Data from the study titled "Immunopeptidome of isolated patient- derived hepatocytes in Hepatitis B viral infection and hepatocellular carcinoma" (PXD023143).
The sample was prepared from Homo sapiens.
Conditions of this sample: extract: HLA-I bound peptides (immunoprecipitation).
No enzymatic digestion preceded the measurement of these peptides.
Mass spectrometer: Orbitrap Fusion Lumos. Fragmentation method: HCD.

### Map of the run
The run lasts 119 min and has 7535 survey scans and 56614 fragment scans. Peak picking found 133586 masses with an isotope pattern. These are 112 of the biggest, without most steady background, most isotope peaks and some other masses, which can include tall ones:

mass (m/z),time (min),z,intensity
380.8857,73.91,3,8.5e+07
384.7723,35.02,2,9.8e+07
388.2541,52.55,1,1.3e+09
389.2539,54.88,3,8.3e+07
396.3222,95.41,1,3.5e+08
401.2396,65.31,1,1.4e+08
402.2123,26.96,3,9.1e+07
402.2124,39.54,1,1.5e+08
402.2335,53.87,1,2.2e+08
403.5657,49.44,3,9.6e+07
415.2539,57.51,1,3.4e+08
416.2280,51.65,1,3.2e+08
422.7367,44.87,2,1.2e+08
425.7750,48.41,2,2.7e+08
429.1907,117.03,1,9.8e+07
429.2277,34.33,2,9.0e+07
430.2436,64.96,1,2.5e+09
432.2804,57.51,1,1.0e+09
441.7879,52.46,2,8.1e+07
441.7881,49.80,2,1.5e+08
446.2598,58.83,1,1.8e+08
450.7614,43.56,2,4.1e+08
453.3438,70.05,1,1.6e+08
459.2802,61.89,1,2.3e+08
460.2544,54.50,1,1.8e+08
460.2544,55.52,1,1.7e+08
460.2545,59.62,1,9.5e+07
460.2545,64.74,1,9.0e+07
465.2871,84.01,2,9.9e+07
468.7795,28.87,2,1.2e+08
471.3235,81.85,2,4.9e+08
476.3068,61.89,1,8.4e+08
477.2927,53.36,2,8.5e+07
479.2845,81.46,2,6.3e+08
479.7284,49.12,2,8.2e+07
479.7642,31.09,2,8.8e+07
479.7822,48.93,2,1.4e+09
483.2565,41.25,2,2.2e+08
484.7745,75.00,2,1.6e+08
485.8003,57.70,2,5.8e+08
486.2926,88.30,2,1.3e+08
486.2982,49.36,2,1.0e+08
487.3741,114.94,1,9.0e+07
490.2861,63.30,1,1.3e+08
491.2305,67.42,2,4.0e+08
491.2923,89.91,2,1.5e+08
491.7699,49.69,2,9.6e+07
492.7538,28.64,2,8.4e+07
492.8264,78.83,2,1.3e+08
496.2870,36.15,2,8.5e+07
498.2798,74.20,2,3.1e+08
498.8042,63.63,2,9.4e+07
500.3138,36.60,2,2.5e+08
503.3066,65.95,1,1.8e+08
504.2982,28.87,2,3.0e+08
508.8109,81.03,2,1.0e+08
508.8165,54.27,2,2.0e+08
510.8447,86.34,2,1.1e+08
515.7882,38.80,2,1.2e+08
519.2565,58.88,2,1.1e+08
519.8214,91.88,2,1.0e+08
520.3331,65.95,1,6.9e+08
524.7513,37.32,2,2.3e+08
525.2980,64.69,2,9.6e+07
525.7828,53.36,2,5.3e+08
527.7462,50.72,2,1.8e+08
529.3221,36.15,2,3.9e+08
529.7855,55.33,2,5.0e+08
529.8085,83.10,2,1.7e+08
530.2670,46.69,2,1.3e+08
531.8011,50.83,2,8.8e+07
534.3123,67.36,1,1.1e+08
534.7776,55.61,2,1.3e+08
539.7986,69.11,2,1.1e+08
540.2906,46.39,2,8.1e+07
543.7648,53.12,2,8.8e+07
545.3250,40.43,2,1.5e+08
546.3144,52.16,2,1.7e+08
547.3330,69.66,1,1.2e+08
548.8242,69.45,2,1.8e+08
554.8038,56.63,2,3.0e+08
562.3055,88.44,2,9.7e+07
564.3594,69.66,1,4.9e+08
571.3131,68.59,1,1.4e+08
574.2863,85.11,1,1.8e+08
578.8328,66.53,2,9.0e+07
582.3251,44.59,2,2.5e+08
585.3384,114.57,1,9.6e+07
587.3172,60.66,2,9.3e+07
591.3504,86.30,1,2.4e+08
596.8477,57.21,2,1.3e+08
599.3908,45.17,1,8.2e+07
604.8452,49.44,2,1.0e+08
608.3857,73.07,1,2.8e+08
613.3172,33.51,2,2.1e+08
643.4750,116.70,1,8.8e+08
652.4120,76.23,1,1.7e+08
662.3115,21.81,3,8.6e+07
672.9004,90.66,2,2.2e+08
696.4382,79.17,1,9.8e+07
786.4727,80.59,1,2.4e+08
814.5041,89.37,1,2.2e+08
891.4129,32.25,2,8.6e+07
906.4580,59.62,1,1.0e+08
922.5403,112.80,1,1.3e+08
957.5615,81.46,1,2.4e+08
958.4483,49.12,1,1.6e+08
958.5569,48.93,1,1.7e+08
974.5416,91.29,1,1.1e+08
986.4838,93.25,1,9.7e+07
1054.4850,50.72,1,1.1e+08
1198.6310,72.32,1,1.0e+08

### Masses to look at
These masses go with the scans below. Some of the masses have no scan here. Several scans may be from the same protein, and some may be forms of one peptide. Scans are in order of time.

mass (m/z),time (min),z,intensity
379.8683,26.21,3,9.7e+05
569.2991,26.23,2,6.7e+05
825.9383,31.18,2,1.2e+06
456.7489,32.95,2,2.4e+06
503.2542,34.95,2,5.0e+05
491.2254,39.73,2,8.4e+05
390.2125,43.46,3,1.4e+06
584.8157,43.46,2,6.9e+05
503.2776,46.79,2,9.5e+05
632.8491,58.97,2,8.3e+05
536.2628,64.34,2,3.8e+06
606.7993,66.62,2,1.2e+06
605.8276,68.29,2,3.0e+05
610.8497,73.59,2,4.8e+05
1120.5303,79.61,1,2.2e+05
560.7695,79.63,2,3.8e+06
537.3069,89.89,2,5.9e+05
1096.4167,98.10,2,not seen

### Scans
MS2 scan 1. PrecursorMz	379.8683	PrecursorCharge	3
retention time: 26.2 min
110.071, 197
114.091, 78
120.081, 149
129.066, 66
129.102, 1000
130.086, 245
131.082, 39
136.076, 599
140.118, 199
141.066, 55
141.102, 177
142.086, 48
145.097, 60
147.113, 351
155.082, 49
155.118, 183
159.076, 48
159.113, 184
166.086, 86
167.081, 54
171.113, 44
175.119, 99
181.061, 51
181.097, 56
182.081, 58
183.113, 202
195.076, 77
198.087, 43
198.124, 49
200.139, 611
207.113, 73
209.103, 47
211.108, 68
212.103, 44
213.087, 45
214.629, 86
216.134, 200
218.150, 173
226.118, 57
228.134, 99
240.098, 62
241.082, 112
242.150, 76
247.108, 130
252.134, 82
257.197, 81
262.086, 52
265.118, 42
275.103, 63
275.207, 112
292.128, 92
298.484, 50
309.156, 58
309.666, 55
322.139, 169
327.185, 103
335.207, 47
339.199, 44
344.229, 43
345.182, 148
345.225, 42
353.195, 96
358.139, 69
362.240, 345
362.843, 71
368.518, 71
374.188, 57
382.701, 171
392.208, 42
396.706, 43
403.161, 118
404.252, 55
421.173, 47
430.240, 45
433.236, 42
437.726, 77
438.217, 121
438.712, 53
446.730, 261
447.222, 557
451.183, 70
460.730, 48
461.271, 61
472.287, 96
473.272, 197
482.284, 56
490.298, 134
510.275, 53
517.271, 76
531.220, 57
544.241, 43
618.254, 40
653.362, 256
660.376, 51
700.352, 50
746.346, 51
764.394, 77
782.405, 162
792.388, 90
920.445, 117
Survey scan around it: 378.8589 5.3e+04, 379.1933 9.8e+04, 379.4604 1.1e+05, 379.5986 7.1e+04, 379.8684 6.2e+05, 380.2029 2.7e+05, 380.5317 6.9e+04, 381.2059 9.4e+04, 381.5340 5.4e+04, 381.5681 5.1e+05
Fragment annotation: 147.113 y1+ +K, 275.207 y2+ +K, 362.240 y3+ +S, 490.298 y4+ +Q, 653.362 y5+ +Y, 327.185 y5++, 782.405 y6+ +E, 228.134 b2+ +NL, 129.102 y1-H2O+, 130.086 y1-NH3+, 257.197 y2-H2O+, 344.229 y3-H2O+, 472.287 y4-H2O+, 473.272 y4-NH3+, 764.394 y6-H2O+, 382.701 y6-H2O++, 446.730 y7-H2O++, 447.222 y7-NH3++, 211.108 b2-NH3+, 200.139 a2+, 374.188 precursor-NH3+++, 403.161 internal QEY-H2O, 421.173 internal QEY, 136.076 Y immonium
Match: NLQEYQSKK
Estimated confidence: 99%
Other candidates: none in contention
Source protein: Succinate--CoA ligase [GDP-forming] subunit beta, mitochondrial (SUCLG2, Q96I99)

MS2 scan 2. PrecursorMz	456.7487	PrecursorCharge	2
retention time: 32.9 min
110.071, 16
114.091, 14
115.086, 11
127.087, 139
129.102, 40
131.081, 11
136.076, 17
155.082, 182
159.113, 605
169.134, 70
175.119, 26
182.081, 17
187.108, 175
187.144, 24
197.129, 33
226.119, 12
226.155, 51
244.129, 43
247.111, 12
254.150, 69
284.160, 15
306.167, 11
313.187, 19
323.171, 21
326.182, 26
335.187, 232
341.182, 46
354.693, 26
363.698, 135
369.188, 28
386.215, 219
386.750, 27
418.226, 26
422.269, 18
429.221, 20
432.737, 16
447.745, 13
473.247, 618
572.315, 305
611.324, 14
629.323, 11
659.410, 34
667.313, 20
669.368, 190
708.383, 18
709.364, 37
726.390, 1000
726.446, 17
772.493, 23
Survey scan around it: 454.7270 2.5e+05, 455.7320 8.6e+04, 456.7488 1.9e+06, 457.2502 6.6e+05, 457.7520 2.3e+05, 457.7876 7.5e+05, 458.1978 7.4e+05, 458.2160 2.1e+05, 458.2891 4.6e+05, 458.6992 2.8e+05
Fragment annotation: 175.119 y1+ +R, 386.215 y3+ +PN, 473.247 y4+ +S, 572.315 y5+ +V, 669.368 y6+ +P, 335.187 y6++, 726.390 y7+ +G, 363.698 y7++, 187.108 b2+ +SV, 244.129 b3+ +G, 341.182 b4+ +P, 369.188 y3-NH3+, 326.182 y6-H2O++, 708.383 y7-H2O+, 709.364 y7-NH3+, 354.693 y7-H2O++, 226.119 b3-H2O+, 323.171 b4-H2O+, 159.113 a2+, 313.187 a4+, 447.745 precursor-H2O++, 127.087 internal GP-CO, 155.082 internal GP, 169.134 internal PV-CO, 197.129 internal PV, 254.150 internal VGP, 284.160 internal PVS
Match: SVGPVSPNR
Estimated confidence: 99%
Other candidates: none in contention
Source protein: Leukocyte immunoglobulin-like receptor subfamily B member 2 (LILRB2, Q8N423)

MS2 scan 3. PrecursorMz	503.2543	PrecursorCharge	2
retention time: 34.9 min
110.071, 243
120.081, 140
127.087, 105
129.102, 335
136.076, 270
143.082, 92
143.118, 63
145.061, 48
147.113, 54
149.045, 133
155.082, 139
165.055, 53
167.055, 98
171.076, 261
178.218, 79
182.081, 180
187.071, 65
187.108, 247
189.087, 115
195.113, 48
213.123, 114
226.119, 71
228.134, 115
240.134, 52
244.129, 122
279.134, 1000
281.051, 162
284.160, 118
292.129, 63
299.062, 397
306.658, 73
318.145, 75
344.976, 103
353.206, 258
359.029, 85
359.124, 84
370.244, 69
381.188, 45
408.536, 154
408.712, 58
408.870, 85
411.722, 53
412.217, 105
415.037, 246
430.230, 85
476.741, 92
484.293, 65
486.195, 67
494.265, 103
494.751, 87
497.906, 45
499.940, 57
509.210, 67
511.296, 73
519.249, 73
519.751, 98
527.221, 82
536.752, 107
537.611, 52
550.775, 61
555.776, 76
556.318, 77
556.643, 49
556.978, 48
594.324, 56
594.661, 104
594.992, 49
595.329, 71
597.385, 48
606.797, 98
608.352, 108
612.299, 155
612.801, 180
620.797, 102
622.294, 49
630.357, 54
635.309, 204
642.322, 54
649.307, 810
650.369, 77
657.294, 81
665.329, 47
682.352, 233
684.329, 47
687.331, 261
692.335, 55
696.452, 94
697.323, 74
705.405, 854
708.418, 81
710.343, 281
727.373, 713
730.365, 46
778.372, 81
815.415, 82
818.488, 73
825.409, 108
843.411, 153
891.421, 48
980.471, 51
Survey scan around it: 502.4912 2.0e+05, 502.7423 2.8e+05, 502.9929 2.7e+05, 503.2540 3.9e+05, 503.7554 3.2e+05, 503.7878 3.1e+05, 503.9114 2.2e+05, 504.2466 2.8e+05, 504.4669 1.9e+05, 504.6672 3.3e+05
Fragment annotation: 182.081 y1+ +Y, 279.134 y2+ +P, 370.244 b3+ +KIQ, 727.373 b7+, 710.343 b7-NH3+, 136.076 Y immonium
Match: KIQGEGNPY
Estimated confidence: 98%
Other candidates: none in contention
Source protein: Zinc finger protein 510 (ZNF510, Q9Y2H8)
Likely also present: STIPPHVQK (2+, m/z 503.79): 147.113 y1+, 189.087 b2+, 511.296 y4+, 608.352 y5+, 705.405 y6+, 818.488 y7+

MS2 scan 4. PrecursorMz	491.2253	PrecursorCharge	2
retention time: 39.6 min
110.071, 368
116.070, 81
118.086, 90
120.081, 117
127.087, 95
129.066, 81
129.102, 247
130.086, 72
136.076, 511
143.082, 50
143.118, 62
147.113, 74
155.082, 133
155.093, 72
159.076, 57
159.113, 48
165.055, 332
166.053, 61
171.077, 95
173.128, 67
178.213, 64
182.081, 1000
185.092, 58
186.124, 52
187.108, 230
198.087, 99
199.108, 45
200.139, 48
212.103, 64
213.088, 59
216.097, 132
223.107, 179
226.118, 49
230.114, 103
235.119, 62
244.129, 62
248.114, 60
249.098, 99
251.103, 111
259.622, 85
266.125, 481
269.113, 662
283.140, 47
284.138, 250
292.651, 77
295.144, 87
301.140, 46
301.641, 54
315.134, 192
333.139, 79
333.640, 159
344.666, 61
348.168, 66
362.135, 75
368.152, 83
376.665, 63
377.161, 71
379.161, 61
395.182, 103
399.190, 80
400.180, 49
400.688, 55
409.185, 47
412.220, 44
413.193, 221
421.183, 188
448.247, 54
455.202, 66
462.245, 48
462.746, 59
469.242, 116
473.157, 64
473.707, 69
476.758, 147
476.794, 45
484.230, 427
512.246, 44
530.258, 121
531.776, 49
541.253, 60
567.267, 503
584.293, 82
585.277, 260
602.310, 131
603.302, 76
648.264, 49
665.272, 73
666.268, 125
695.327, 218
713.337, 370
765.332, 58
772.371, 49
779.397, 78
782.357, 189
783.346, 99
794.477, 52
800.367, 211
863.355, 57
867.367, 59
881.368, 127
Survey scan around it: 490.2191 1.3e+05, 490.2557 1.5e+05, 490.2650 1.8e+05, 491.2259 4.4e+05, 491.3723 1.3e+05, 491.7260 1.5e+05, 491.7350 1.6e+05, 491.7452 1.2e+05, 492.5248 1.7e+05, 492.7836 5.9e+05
Fragment annotation: 182.081 y1+ +Y, 269.113 y2+ +S, 266.125 b2+ +HQ, 413.193 b3+ +F, 484.230 b4+ +A, 585.277 b5+ +T, 713.337 b6+ +Q, 800.367 b7+ +S, 400.688 b7++, 251.103 y2-H2O+, 379.161 y3-H2O+, 248.114 b2-H2O+, 249.098 b2-NH3+, 395.182 b3-H2O+, 567.267 b5-H2O+, 284.138 b5-H2O++, 695.327 b6-H2O+, 348.168 b6-H2O++, 782.357 b7-H2O+, 783.346 b7-NH3+, 772.371 a7+, 198.087 internal QS-H2O, 212.103 internal TQ-H2O, 216.097 internal QS, 230.114 internal TQ, 110.071 H immonium, 120.081 F immonium, 136.076 Y immonium
Match: HQFATQSY
Estimated confidence: 90%
Other candidates: none in contention
Source protein: Homeodomain-interacting protein kinase 1 (HIPK1, Q86Z02)

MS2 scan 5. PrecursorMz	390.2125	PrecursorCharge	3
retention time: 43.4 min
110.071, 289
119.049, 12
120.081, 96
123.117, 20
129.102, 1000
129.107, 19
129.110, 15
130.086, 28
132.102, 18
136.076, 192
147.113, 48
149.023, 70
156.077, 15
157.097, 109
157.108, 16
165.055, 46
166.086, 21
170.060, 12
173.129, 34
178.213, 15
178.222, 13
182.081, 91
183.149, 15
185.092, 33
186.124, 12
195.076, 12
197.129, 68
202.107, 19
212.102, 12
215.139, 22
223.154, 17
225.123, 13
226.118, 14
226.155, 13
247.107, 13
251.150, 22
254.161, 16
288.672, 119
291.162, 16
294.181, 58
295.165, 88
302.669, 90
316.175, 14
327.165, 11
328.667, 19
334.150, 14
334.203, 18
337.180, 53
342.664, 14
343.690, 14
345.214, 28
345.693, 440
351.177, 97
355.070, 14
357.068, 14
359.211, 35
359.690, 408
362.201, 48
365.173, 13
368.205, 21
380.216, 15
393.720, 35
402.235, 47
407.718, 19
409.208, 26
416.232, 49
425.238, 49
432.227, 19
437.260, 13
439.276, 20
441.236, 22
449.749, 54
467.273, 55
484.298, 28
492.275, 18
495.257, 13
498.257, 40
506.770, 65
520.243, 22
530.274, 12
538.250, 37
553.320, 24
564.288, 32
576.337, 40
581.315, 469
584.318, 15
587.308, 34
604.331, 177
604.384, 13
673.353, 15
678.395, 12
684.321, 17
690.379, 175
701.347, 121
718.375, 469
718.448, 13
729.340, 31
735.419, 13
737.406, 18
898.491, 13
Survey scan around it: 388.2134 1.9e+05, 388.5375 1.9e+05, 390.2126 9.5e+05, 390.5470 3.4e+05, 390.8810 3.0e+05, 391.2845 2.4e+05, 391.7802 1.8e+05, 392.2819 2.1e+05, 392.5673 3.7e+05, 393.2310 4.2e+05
Fragment annotation: 182.081 y1+ +Y, 295.165 y2+ +L, 432.227 y3+ +H, 898.491 y7+, 449.749 y7++, 506.770 y8++ +N, 157.097 b2+ +GV, 737.406 b7+, 441.236 y7-NH3++, 498.257 y8-NH3++, 129.102 a2+, 351.177 internal VNH, 368.205 internal NPR, 467.273 internal VNPR, 604.331 internal PRVNH, 110.071 H immonium, 136.076 Y immonium
Match: GVNPRVNHLY
Estimated confidence: 98%
Other candidates: none in contention
Source protein: Plastin-2 (LCP1, P13796)

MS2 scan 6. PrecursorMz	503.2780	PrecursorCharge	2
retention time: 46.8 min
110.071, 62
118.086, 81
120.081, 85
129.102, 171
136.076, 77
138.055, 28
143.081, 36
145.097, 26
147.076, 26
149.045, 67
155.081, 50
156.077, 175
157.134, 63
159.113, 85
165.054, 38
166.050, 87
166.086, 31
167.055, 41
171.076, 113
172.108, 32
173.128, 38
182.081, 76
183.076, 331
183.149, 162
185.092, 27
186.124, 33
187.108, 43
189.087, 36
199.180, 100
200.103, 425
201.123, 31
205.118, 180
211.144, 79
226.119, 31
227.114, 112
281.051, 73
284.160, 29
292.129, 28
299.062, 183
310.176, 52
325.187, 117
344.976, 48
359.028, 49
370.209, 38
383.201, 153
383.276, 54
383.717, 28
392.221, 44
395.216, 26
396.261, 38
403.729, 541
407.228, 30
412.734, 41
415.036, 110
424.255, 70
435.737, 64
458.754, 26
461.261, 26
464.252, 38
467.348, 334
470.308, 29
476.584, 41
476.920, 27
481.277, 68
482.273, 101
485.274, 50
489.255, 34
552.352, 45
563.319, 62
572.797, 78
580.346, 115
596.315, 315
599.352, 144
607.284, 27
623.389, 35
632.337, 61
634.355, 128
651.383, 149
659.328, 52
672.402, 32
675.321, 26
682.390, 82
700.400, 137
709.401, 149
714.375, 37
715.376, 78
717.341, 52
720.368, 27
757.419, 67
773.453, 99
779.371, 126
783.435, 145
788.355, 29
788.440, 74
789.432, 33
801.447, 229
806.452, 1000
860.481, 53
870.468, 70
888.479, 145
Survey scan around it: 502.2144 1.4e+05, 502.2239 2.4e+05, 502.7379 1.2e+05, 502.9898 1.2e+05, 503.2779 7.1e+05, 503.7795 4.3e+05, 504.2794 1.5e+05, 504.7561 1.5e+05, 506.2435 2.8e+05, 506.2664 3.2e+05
Fragment annotation: 156.077 y1+ +H, 227.114 y2+ +A, 383.201 y4+ +GV, 482.273 y5+ +V, 596.315 y6+ +N, 709.401 y7+ +L, 806.452 y8+ +P, 403.729 y8++, 200.103 b2+ +AQ, 789.432 y8-NH3+, 395.216 y8-NH3++, 183.076 b2-NH3+, 172.108 a2+, 325.187 internal PLN, 370.209 internal NVGV, 424.255 internal PLNV, 481.277 internal PLNVG, 580.346 internal PLNVGV, 110.071 H immonium
Match: AQPLNVGVAH
Estimated confidence: 99%
Other candidates: none in contention
Source protein: Homeodomain-interacting protein kinase 1 (HIPK1, Q86Z02) (or a close relative)

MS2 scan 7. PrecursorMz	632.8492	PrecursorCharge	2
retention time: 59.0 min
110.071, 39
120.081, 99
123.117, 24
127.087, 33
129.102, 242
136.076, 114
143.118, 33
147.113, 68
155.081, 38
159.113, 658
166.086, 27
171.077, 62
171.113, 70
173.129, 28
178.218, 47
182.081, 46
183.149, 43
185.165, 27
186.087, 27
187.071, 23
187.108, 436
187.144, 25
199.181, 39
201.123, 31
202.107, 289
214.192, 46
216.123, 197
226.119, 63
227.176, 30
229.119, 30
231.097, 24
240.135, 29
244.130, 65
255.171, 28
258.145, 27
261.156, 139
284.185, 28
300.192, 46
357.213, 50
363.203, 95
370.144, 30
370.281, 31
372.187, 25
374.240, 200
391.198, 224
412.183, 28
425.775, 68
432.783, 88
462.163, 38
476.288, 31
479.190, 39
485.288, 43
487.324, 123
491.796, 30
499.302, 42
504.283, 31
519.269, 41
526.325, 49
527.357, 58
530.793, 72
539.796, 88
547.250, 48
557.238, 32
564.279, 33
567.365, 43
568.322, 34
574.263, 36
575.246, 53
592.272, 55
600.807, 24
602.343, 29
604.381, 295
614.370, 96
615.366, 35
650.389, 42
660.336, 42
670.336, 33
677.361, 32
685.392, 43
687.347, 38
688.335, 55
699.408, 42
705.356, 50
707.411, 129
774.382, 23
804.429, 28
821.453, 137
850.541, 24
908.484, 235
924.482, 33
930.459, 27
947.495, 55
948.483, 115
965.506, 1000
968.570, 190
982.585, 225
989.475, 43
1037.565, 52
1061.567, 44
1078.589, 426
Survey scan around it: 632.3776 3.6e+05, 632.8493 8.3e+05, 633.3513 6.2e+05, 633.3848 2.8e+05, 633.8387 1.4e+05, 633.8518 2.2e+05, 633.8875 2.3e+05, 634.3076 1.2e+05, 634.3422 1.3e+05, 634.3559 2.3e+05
Fragment annotation: 147.113 y1+ +K, 261.156 y2+ +N, 374.240 y3+ +L, 487.324 y4+ +I, 650.389 y5+ +Y, 707.411 y6+ +G, 821.453 y7+ +N, 908.484 y8+ +S, 965.506 y9+ +G, 1078.589 y10+ +I, 539.796 y10++, 187.108 b2+ +SV, 300.192 b3+ +I, 357.213 b4+ +G, 129.102 y1-H2O+, 244.130 y2-NH3+, 804.429 y7-NH3+, 947.495 y9-H2O+, 948.483 y9-NH3+, 1061.567 y10-NH3+, 530.793 y10-H2O++, 159.113 a2+, 143.118 internal IG-CO, 171.113 internal IG, 199.181 internal IL-CO, 227.176 internal IL, 240.135 internal IGS-H2O, 258.145 internal IGS, 372.187 internal IGSN, 504.283 internal YILN, 136.076 Y immonium
Match: SVIGSNGYILNK
Estimated confidence: 99%
Other candidates: none in contention
Source protein: Histone-lysine N-methyltransferase EHMT1 (EHMT1, Q9H9B1)

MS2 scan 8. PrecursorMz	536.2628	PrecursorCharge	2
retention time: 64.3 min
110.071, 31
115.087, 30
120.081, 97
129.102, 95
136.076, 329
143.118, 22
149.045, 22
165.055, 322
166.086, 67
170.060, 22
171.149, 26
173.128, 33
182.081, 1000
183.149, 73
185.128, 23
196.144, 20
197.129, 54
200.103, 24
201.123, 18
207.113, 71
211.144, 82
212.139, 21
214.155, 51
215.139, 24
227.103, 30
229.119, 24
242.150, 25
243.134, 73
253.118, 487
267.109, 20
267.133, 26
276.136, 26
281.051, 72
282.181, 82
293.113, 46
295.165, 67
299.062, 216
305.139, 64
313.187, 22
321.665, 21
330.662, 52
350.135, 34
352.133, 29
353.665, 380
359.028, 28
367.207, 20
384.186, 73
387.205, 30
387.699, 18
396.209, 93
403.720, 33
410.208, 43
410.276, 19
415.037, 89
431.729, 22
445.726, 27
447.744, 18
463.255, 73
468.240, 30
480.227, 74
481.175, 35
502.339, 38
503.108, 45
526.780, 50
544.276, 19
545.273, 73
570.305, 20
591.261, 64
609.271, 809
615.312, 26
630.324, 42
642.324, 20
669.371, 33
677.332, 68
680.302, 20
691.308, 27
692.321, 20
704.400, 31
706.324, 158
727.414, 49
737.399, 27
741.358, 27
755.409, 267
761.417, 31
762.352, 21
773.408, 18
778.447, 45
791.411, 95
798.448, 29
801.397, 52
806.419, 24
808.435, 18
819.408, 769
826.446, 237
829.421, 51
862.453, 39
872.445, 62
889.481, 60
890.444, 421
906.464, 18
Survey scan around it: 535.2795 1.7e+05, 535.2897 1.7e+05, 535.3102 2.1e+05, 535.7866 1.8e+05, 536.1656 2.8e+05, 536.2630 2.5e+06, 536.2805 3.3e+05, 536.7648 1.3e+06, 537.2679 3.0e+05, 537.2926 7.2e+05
Fragment annotation: 182.081 y1+ +Y, 253.118 y2+ +A, 463.255 y4+ +PL, 276.136 b2+ +KM[Oxidation], 480.227 b4+ +GF, 609.271 b5+ +E, 305.139 b5++, 706.324 b6+ +P, 353.665 b6++, 819.408 b7+ +L, 410.208 b7++, 890.444 b8+ +A, 445.726 b8++, 212.139 b2-CH4SO+, 545.273 b5-CH4SO+, 591.261 b5-H2O+, 642.324 b6-CH4SO+, 755.409 b7-CH4SO+, 801.397 b7-H2O+, 826.446 b8-CH4SO+, 791.411 a7+, 862.453 a8+, 183.149 internal PL-CO, 185.128 internal LA, 211.144 internal PL, 227.103 internal EP, 282.181 internal PLA, 352.133 internal M[Oxidation]GF, 481.175 internal M[Oxidation]GFE, 120.081 F immonium, 136.076 Y immonium
Match: KM[Oxidation]GFEPLAY
Estimated confidence: 99%
Other candidates: none in contention
Source protein: 4-hydroxyphenylpyruvate dioxygenase (HPD, P32754)
Likely also present: QLAQFVHEV (2+, m/z 535.79): 242.150 b2+, 313.187 b3+, 384.186 y3+, 630.324 y5+, 829.421 y7+

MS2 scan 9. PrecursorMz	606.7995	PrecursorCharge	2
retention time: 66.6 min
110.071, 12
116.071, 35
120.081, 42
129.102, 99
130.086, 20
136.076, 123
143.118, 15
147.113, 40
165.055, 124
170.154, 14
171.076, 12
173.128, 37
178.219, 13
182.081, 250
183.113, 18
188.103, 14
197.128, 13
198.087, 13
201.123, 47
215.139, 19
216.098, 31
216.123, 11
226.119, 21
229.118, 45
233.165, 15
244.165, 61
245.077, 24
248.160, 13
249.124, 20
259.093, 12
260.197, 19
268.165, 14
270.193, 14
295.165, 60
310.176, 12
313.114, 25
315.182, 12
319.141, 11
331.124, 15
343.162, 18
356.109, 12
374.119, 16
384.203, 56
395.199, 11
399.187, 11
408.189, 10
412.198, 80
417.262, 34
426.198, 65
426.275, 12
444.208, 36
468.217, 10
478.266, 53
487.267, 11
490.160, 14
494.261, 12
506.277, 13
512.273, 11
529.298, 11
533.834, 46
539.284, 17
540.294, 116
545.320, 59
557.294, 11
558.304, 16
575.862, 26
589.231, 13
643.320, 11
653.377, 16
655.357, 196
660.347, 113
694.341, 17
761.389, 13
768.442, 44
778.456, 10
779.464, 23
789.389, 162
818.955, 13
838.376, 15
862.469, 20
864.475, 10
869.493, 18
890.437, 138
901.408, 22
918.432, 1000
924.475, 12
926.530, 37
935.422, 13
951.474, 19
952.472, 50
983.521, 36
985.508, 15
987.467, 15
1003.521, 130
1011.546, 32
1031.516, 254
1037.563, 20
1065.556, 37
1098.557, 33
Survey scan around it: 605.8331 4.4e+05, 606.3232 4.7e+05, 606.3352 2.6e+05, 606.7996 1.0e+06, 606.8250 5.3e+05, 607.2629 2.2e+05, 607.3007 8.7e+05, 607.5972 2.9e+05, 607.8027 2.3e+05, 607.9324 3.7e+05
Fragment annotation: 182.081 y1+ +Y, 295.165 y2+ +I, 270.193 b2+ +RL, 417.262 b3+ +F, 545.320 b4+ +Q, 660.347 b5+ +D, 789.389 b6+ +E, 395.199 b6++, 918.432 b7+ +E, 1031.516 b8+ +I, 643.320 b5-NH3+, 901.408 b7-NH3+, 761.389 a6+, 890.437 a7+, 1003.521 a8+, 245.077 internal DE, 259.093 internal EE, 356.109 internal DEE-H2O, 374.119 internal DEE, 120.081 F immonium, 136.076 Y immonium
Match: RLFQDEEIY
Estimated confidence: 99%
Other candidates: none in contention
Source protein: DDB1- and CUL4-associated factor 15 (DCAF15, Q66K64)

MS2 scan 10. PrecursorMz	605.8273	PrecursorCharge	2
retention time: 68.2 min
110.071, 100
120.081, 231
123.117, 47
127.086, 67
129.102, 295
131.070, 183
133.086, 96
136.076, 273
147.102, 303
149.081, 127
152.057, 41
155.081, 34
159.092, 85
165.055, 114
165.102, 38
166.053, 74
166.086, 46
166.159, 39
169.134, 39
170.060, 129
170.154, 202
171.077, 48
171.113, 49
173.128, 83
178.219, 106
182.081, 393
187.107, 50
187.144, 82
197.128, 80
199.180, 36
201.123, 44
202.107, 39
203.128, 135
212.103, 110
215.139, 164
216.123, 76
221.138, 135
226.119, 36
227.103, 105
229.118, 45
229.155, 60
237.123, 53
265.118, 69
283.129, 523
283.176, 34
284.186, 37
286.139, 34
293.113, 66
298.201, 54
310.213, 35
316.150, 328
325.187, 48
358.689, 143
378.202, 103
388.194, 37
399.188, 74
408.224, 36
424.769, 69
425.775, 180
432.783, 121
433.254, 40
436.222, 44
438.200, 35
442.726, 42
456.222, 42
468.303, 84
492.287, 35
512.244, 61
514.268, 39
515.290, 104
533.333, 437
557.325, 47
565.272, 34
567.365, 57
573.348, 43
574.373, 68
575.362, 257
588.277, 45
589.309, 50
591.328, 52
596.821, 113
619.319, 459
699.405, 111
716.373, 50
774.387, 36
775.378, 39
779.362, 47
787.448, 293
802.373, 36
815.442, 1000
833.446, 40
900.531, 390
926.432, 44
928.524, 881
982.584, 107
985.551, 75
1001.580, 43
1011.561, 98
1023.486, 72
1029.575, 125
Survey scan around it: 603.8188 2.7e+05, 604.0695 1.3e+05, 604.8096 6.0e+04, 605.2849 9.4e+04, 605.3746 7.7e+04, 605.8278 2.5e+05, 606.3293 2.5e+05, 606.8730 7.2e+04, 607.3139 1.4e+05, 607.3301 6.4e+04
Fragment annotation: 182.081 y1+ +Y, 283.129 y2+ +T, 433.254 b3+ +RLY, 619.319 b5+ +GE, 716.373 b6+ +P, 358.689 b6++, 815.442 b7+ +V, 408.224 b7++, 928.524 b8+ +L, 1029.575 b9+ +T, 515.290 b9++, 265.118 y2-H2O+, 378.202 y3-H2O+, 1011.561 b9-H2O+, 591.328 a5+, 787.448 a7+, 900.531 a8+, 1001.580 a9+, 596.821 precursor-H2O++, 310.213 internal PVL, 136.076 Y immonium
Match: RLYGEPVLTY
Estimated confidence: 99%
Other candidates: none in contention
Source protein: WD repeat-containing protein 81 (WDR81, Q562E7)

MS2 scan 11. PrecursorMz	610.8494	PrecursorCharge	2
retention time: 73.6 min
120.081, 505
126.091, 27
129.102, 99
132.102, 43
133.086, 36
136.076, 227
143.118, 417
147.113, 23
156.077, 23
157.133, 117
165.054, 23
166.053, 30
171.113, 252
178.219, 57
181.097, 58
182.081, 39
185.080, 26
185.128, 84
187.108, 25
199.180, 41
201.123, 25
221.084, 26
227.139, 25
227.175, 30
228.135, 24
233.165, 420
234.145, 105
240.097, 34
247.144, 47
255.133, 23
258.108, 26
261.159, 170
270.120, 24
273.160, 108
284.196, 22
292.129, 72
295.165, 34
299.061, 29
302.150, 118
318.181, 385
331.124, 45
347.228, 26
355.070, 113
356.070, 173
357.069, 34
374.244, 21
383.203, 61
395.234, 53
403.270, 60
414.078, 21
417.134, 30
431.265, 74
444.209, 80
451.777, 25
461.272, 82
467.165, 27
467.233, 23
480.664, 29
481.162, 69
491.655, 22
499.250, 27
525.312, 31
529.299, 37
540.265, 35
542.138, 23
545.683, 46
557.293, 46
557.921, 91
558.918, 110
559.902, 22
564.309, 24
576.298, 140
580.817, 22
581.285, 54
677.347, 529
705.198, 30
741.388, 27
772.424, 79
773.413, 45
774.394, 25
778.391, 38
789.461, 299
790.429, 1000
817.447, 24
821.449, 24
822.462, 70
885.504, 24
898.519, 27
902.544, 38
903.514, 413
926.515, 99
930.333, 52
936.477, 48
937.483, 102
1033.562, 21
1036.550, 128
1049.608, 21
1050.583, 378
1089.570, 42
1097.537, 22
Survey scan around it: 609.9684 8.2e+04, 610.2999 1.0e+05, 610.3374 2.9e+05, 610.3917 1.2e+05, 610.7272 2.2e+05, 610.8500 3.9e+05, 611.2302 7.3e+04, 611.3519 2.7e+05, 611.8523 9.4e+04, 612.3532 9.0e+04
Fragment annotation: 147.113 y1+ +K, 234.145 y2+ +S, 347.228 y3+ +I, 461.272 y4+ +N, 576.298 y5+ +D, 677.347 y6+ +T, 790.429 y7+ +L, 903.514 y8+ +I, 1050.583 y9+ +F, 171.113 b2+ +AV, 318.181 b3+ +F, 431.265 b4+ +I, 129.102 y1-H2O+, 772.424 y7-H2O+, 885.504 y8-H2O+, 1033.562 y9-NH3+, 143.118 a2+, 403.270 a4+, 199.180 internal IL-CO, 201.123 internal IS, 227.175 internal IL, 228.135 internal NI, 233.165 internal FI-CO, 247.144 internal VF, 261.159 internal FI, 331.124 internal TDN, 374.244 internal FIL, 444.209 internal LTDN, 120.081 F immonium
Match: AVFILTDNISK
Estimated confidence: 99%
Other candidates: none in contention
Source protein: Up-regulator of cell proliferation (URGCP, Q8TCY9)

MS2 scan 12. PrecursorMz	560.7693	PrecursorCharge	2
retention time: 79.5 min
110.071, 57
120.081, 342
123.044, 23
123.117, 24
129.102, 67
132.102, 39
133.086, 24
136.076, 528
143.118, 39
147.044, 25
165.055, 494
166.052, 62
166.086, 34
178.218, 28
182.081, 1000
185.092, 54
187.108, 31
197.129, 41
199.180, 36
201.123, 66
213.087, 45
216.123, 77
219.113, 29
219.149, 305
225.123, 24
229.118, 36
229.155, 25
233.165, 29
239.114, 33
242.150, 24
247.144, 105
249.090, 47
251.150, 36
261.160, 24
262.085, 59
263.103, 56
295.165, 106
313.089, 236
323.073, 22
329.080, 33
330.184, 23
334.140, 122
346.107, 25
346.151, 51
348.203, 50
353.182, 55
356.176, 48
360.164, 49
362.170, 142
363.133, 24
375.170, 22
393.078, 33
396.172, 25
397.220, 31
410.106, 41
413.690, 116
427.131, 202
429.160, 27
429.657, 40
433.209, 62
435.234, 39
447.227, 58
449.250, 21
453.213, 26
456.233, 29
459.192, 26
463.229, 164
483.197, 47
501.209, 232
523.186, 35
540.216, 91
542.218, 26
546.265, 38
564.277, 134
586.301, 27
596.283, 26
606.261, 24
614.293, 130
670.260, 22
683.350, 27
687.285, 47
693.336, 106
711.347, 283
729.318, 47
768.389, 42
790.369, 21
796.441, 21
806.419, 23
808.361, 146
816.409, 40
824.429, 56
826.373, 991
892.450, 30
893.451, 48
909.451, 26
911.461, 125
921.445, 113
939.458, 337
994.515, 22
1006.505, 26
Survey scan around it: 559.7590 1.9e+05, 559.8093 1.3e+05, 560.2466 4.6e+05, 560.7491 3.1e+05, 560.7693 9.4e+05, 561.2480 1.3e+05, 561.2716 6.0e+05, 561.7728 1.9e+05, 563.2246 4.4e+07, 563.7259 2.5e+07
Fragment annotation: 182.081 y1+ +Y, 295.165 y2+ +L, 213.087 b2+ +DP, 463.229 b4+ +IH, 564.277 b5+ +T, 711.347 b6+ +F, 356.176 b6++, 826.373 b7+ +D, 413.690 b7++, 939.458 b8+ +L, 546.265 b5-H2O+, 693.336 b6-H2O+, 808.361 b7-H2O+, 921.445 b8-H2O+, 185.092 a2+, 435.234 a4+, 683.350 a6+, 911.461 a8+, 201.123 internal DL-CO, 229.118 internal DL, 239.114 internal HT, 251.150 internal IH, 263.103 internal FD, 348.203 internal PIH, 449.250 internal PIHT, 501.209 internal HTFD, 110.071 H immonium, 120.081 F immonium, 136.076 Y immonium
Match: DPIHTFDLY
Estimated confidence: 99%
Other candidates: none in contention
Source protein: WD repeat-containing protein 81 (WDR81, Q562E7)

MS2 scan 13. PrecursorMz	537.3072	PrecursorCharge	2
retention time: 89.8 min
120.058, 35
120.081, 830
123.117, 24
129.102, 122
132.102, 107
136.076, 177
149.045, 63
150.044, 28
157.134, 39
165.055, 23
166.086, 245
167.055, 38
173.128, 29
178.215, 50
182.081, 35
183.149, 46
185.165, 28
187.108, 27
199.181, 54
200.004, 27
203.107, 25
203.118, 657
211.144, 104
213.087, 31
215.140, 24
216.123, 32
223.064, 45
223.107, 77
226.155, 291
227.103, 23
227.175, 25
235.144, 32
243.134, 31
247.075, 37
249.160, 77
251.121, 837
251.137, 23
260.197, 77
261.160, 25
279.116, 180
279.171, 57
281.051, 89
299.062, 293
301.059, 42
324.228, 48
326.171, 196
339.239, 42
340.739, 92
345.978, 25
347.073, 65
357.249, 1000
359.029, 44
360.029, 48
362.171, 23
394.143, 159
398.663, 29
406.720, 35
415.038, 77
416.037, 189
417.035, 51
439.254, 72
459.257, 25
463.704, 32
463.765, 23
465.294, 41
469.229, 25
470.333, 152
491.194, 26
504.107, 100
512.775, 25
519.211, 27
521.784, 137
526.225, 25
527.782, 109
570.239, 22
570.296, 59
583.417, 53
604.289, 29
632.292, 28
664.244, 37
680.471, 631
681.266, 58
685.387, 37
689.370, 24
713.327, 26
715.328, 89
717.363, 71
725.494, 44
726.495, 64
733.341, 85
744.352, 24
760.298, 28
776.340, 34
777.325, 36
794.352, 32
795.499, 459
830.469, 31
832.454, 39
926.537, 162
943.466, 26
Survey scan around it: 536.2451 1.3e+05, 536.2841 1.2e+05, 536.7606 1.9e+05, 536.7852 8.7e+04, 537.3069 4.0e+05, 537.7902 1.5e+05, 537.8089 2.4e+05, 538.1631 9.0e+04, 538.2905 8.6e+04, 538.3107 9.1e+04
Fragment annotation: 132.102 y1+ +L, 260.197 y2+ +K, 357.249 y3+ +P, 470.333 y4+ +L, 583.417 y5+ +L, 680.471 y6+ +P, 340.739 y6++, 795.499 y7+ +D, 926.537 y8+ +M, 279.116 b2+ +FM, 394.143 b3+ +D, 491.194 b4+ +P, 717.363 b6+ +LL, 339.239 y3-H2O+, 251.121 a2+, 689.370 a6+, 183.149 internal PL-CO, 199.181 internal LL-CO, 211.144 internal PL, 213.087 internal DP, 226.155 internal PK, 227.175 internal LL, 247.075 internal MD, 324.228 internal PLL, 326.171 internal DPL, 439.254 internal DPLL, 120.081 F immonium
Match: FMDPLLPKL
Estimated confidence: 99%
Other candidates: none in contention
Source protein: 4-hydroxyphenylpyruvate dioxygenase (HPD, P32754)

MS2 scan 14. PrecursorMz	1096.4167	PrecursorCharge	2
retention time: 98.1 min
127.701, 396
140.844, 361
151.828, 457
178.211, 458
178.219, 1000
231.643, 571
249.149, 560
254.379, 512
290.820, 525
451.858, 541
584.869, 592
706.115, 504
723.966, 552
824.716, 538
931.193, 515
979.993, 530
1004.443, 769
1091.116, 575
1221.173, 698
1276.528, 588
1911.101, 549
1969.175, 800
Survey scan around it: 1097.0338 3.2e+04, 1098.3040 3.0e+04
Fragment annotation: none made
Match: none found

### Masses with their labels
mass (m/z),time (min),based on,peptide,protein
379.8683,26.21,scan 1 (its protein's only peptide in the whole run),NLQEYQSKK,SUCLG2 (rests on one peptide)
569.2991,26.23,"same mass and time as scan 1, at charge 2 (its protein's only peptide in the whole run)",NLQEYQSKK,SUCLG2 (rests on one peptide)
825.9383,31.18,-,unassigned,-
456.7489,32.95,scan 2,SVGPVSPNR,LILRB2
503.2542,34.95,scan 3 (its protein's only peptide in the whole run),KIQGEGNPY,ZNF510 (rests on one peptide)
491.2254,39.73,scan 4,HQFATQSY,HIPK1
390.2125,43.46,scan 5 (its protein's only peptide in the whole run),GVNPRVNHLY,LCP1 (rests on one peptide)
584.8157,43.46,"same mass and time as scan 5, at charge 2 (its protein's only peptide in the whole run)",GVNPRVNHLY,LCP1 (rests on one peptide)
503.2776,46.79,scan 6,AQPLNVGVAH,HIPK1 (or a close relative)
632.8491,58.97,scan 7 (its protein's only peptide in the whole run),SVIGSNGYILNK,EHMT1 (rests on one peptide)
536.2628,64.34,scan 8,KM[Oxidation]GFEPLAY,HPD
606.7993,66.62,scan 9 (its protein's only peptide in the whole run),RLFQDEEIY,DCAF15 (rests on one peptide)
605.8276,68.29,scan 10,RLYGEPVLTY,WDR81
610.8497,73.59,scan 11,AVFILTDNISK,URGCP
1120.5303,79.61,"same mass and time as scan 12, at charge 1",DPIHTFDLY,WDR81
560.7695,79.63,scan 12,DPIHTFDLY,WDR81
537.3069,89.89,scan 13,FMDPLLPKL,HPD
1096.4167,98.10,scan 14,unassigned,-

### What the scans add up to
- Scans 4 and 6: 2 peptides of Homeodomain-interacting protein kinase 1 (HIPK1, Q86Z02). These scans cover residues 822-831 and 1177-1184 of its 1210 residues. 1 of the peptides could also come from a close relative.
- Scans 8 and 13: 2 peptides of 4-hydroxyphenylpyruvate dioxygenase (HPD, P32754). These scans cover residues 39-47 and 165-173 of its 393 residues.
- Scans 10 and 12: 2 peptides of WD repeat-containing protein 81 (WDR81, Q562E7). These scans cover residues 1304-1313 and 1870-1878 of its 1941 residues.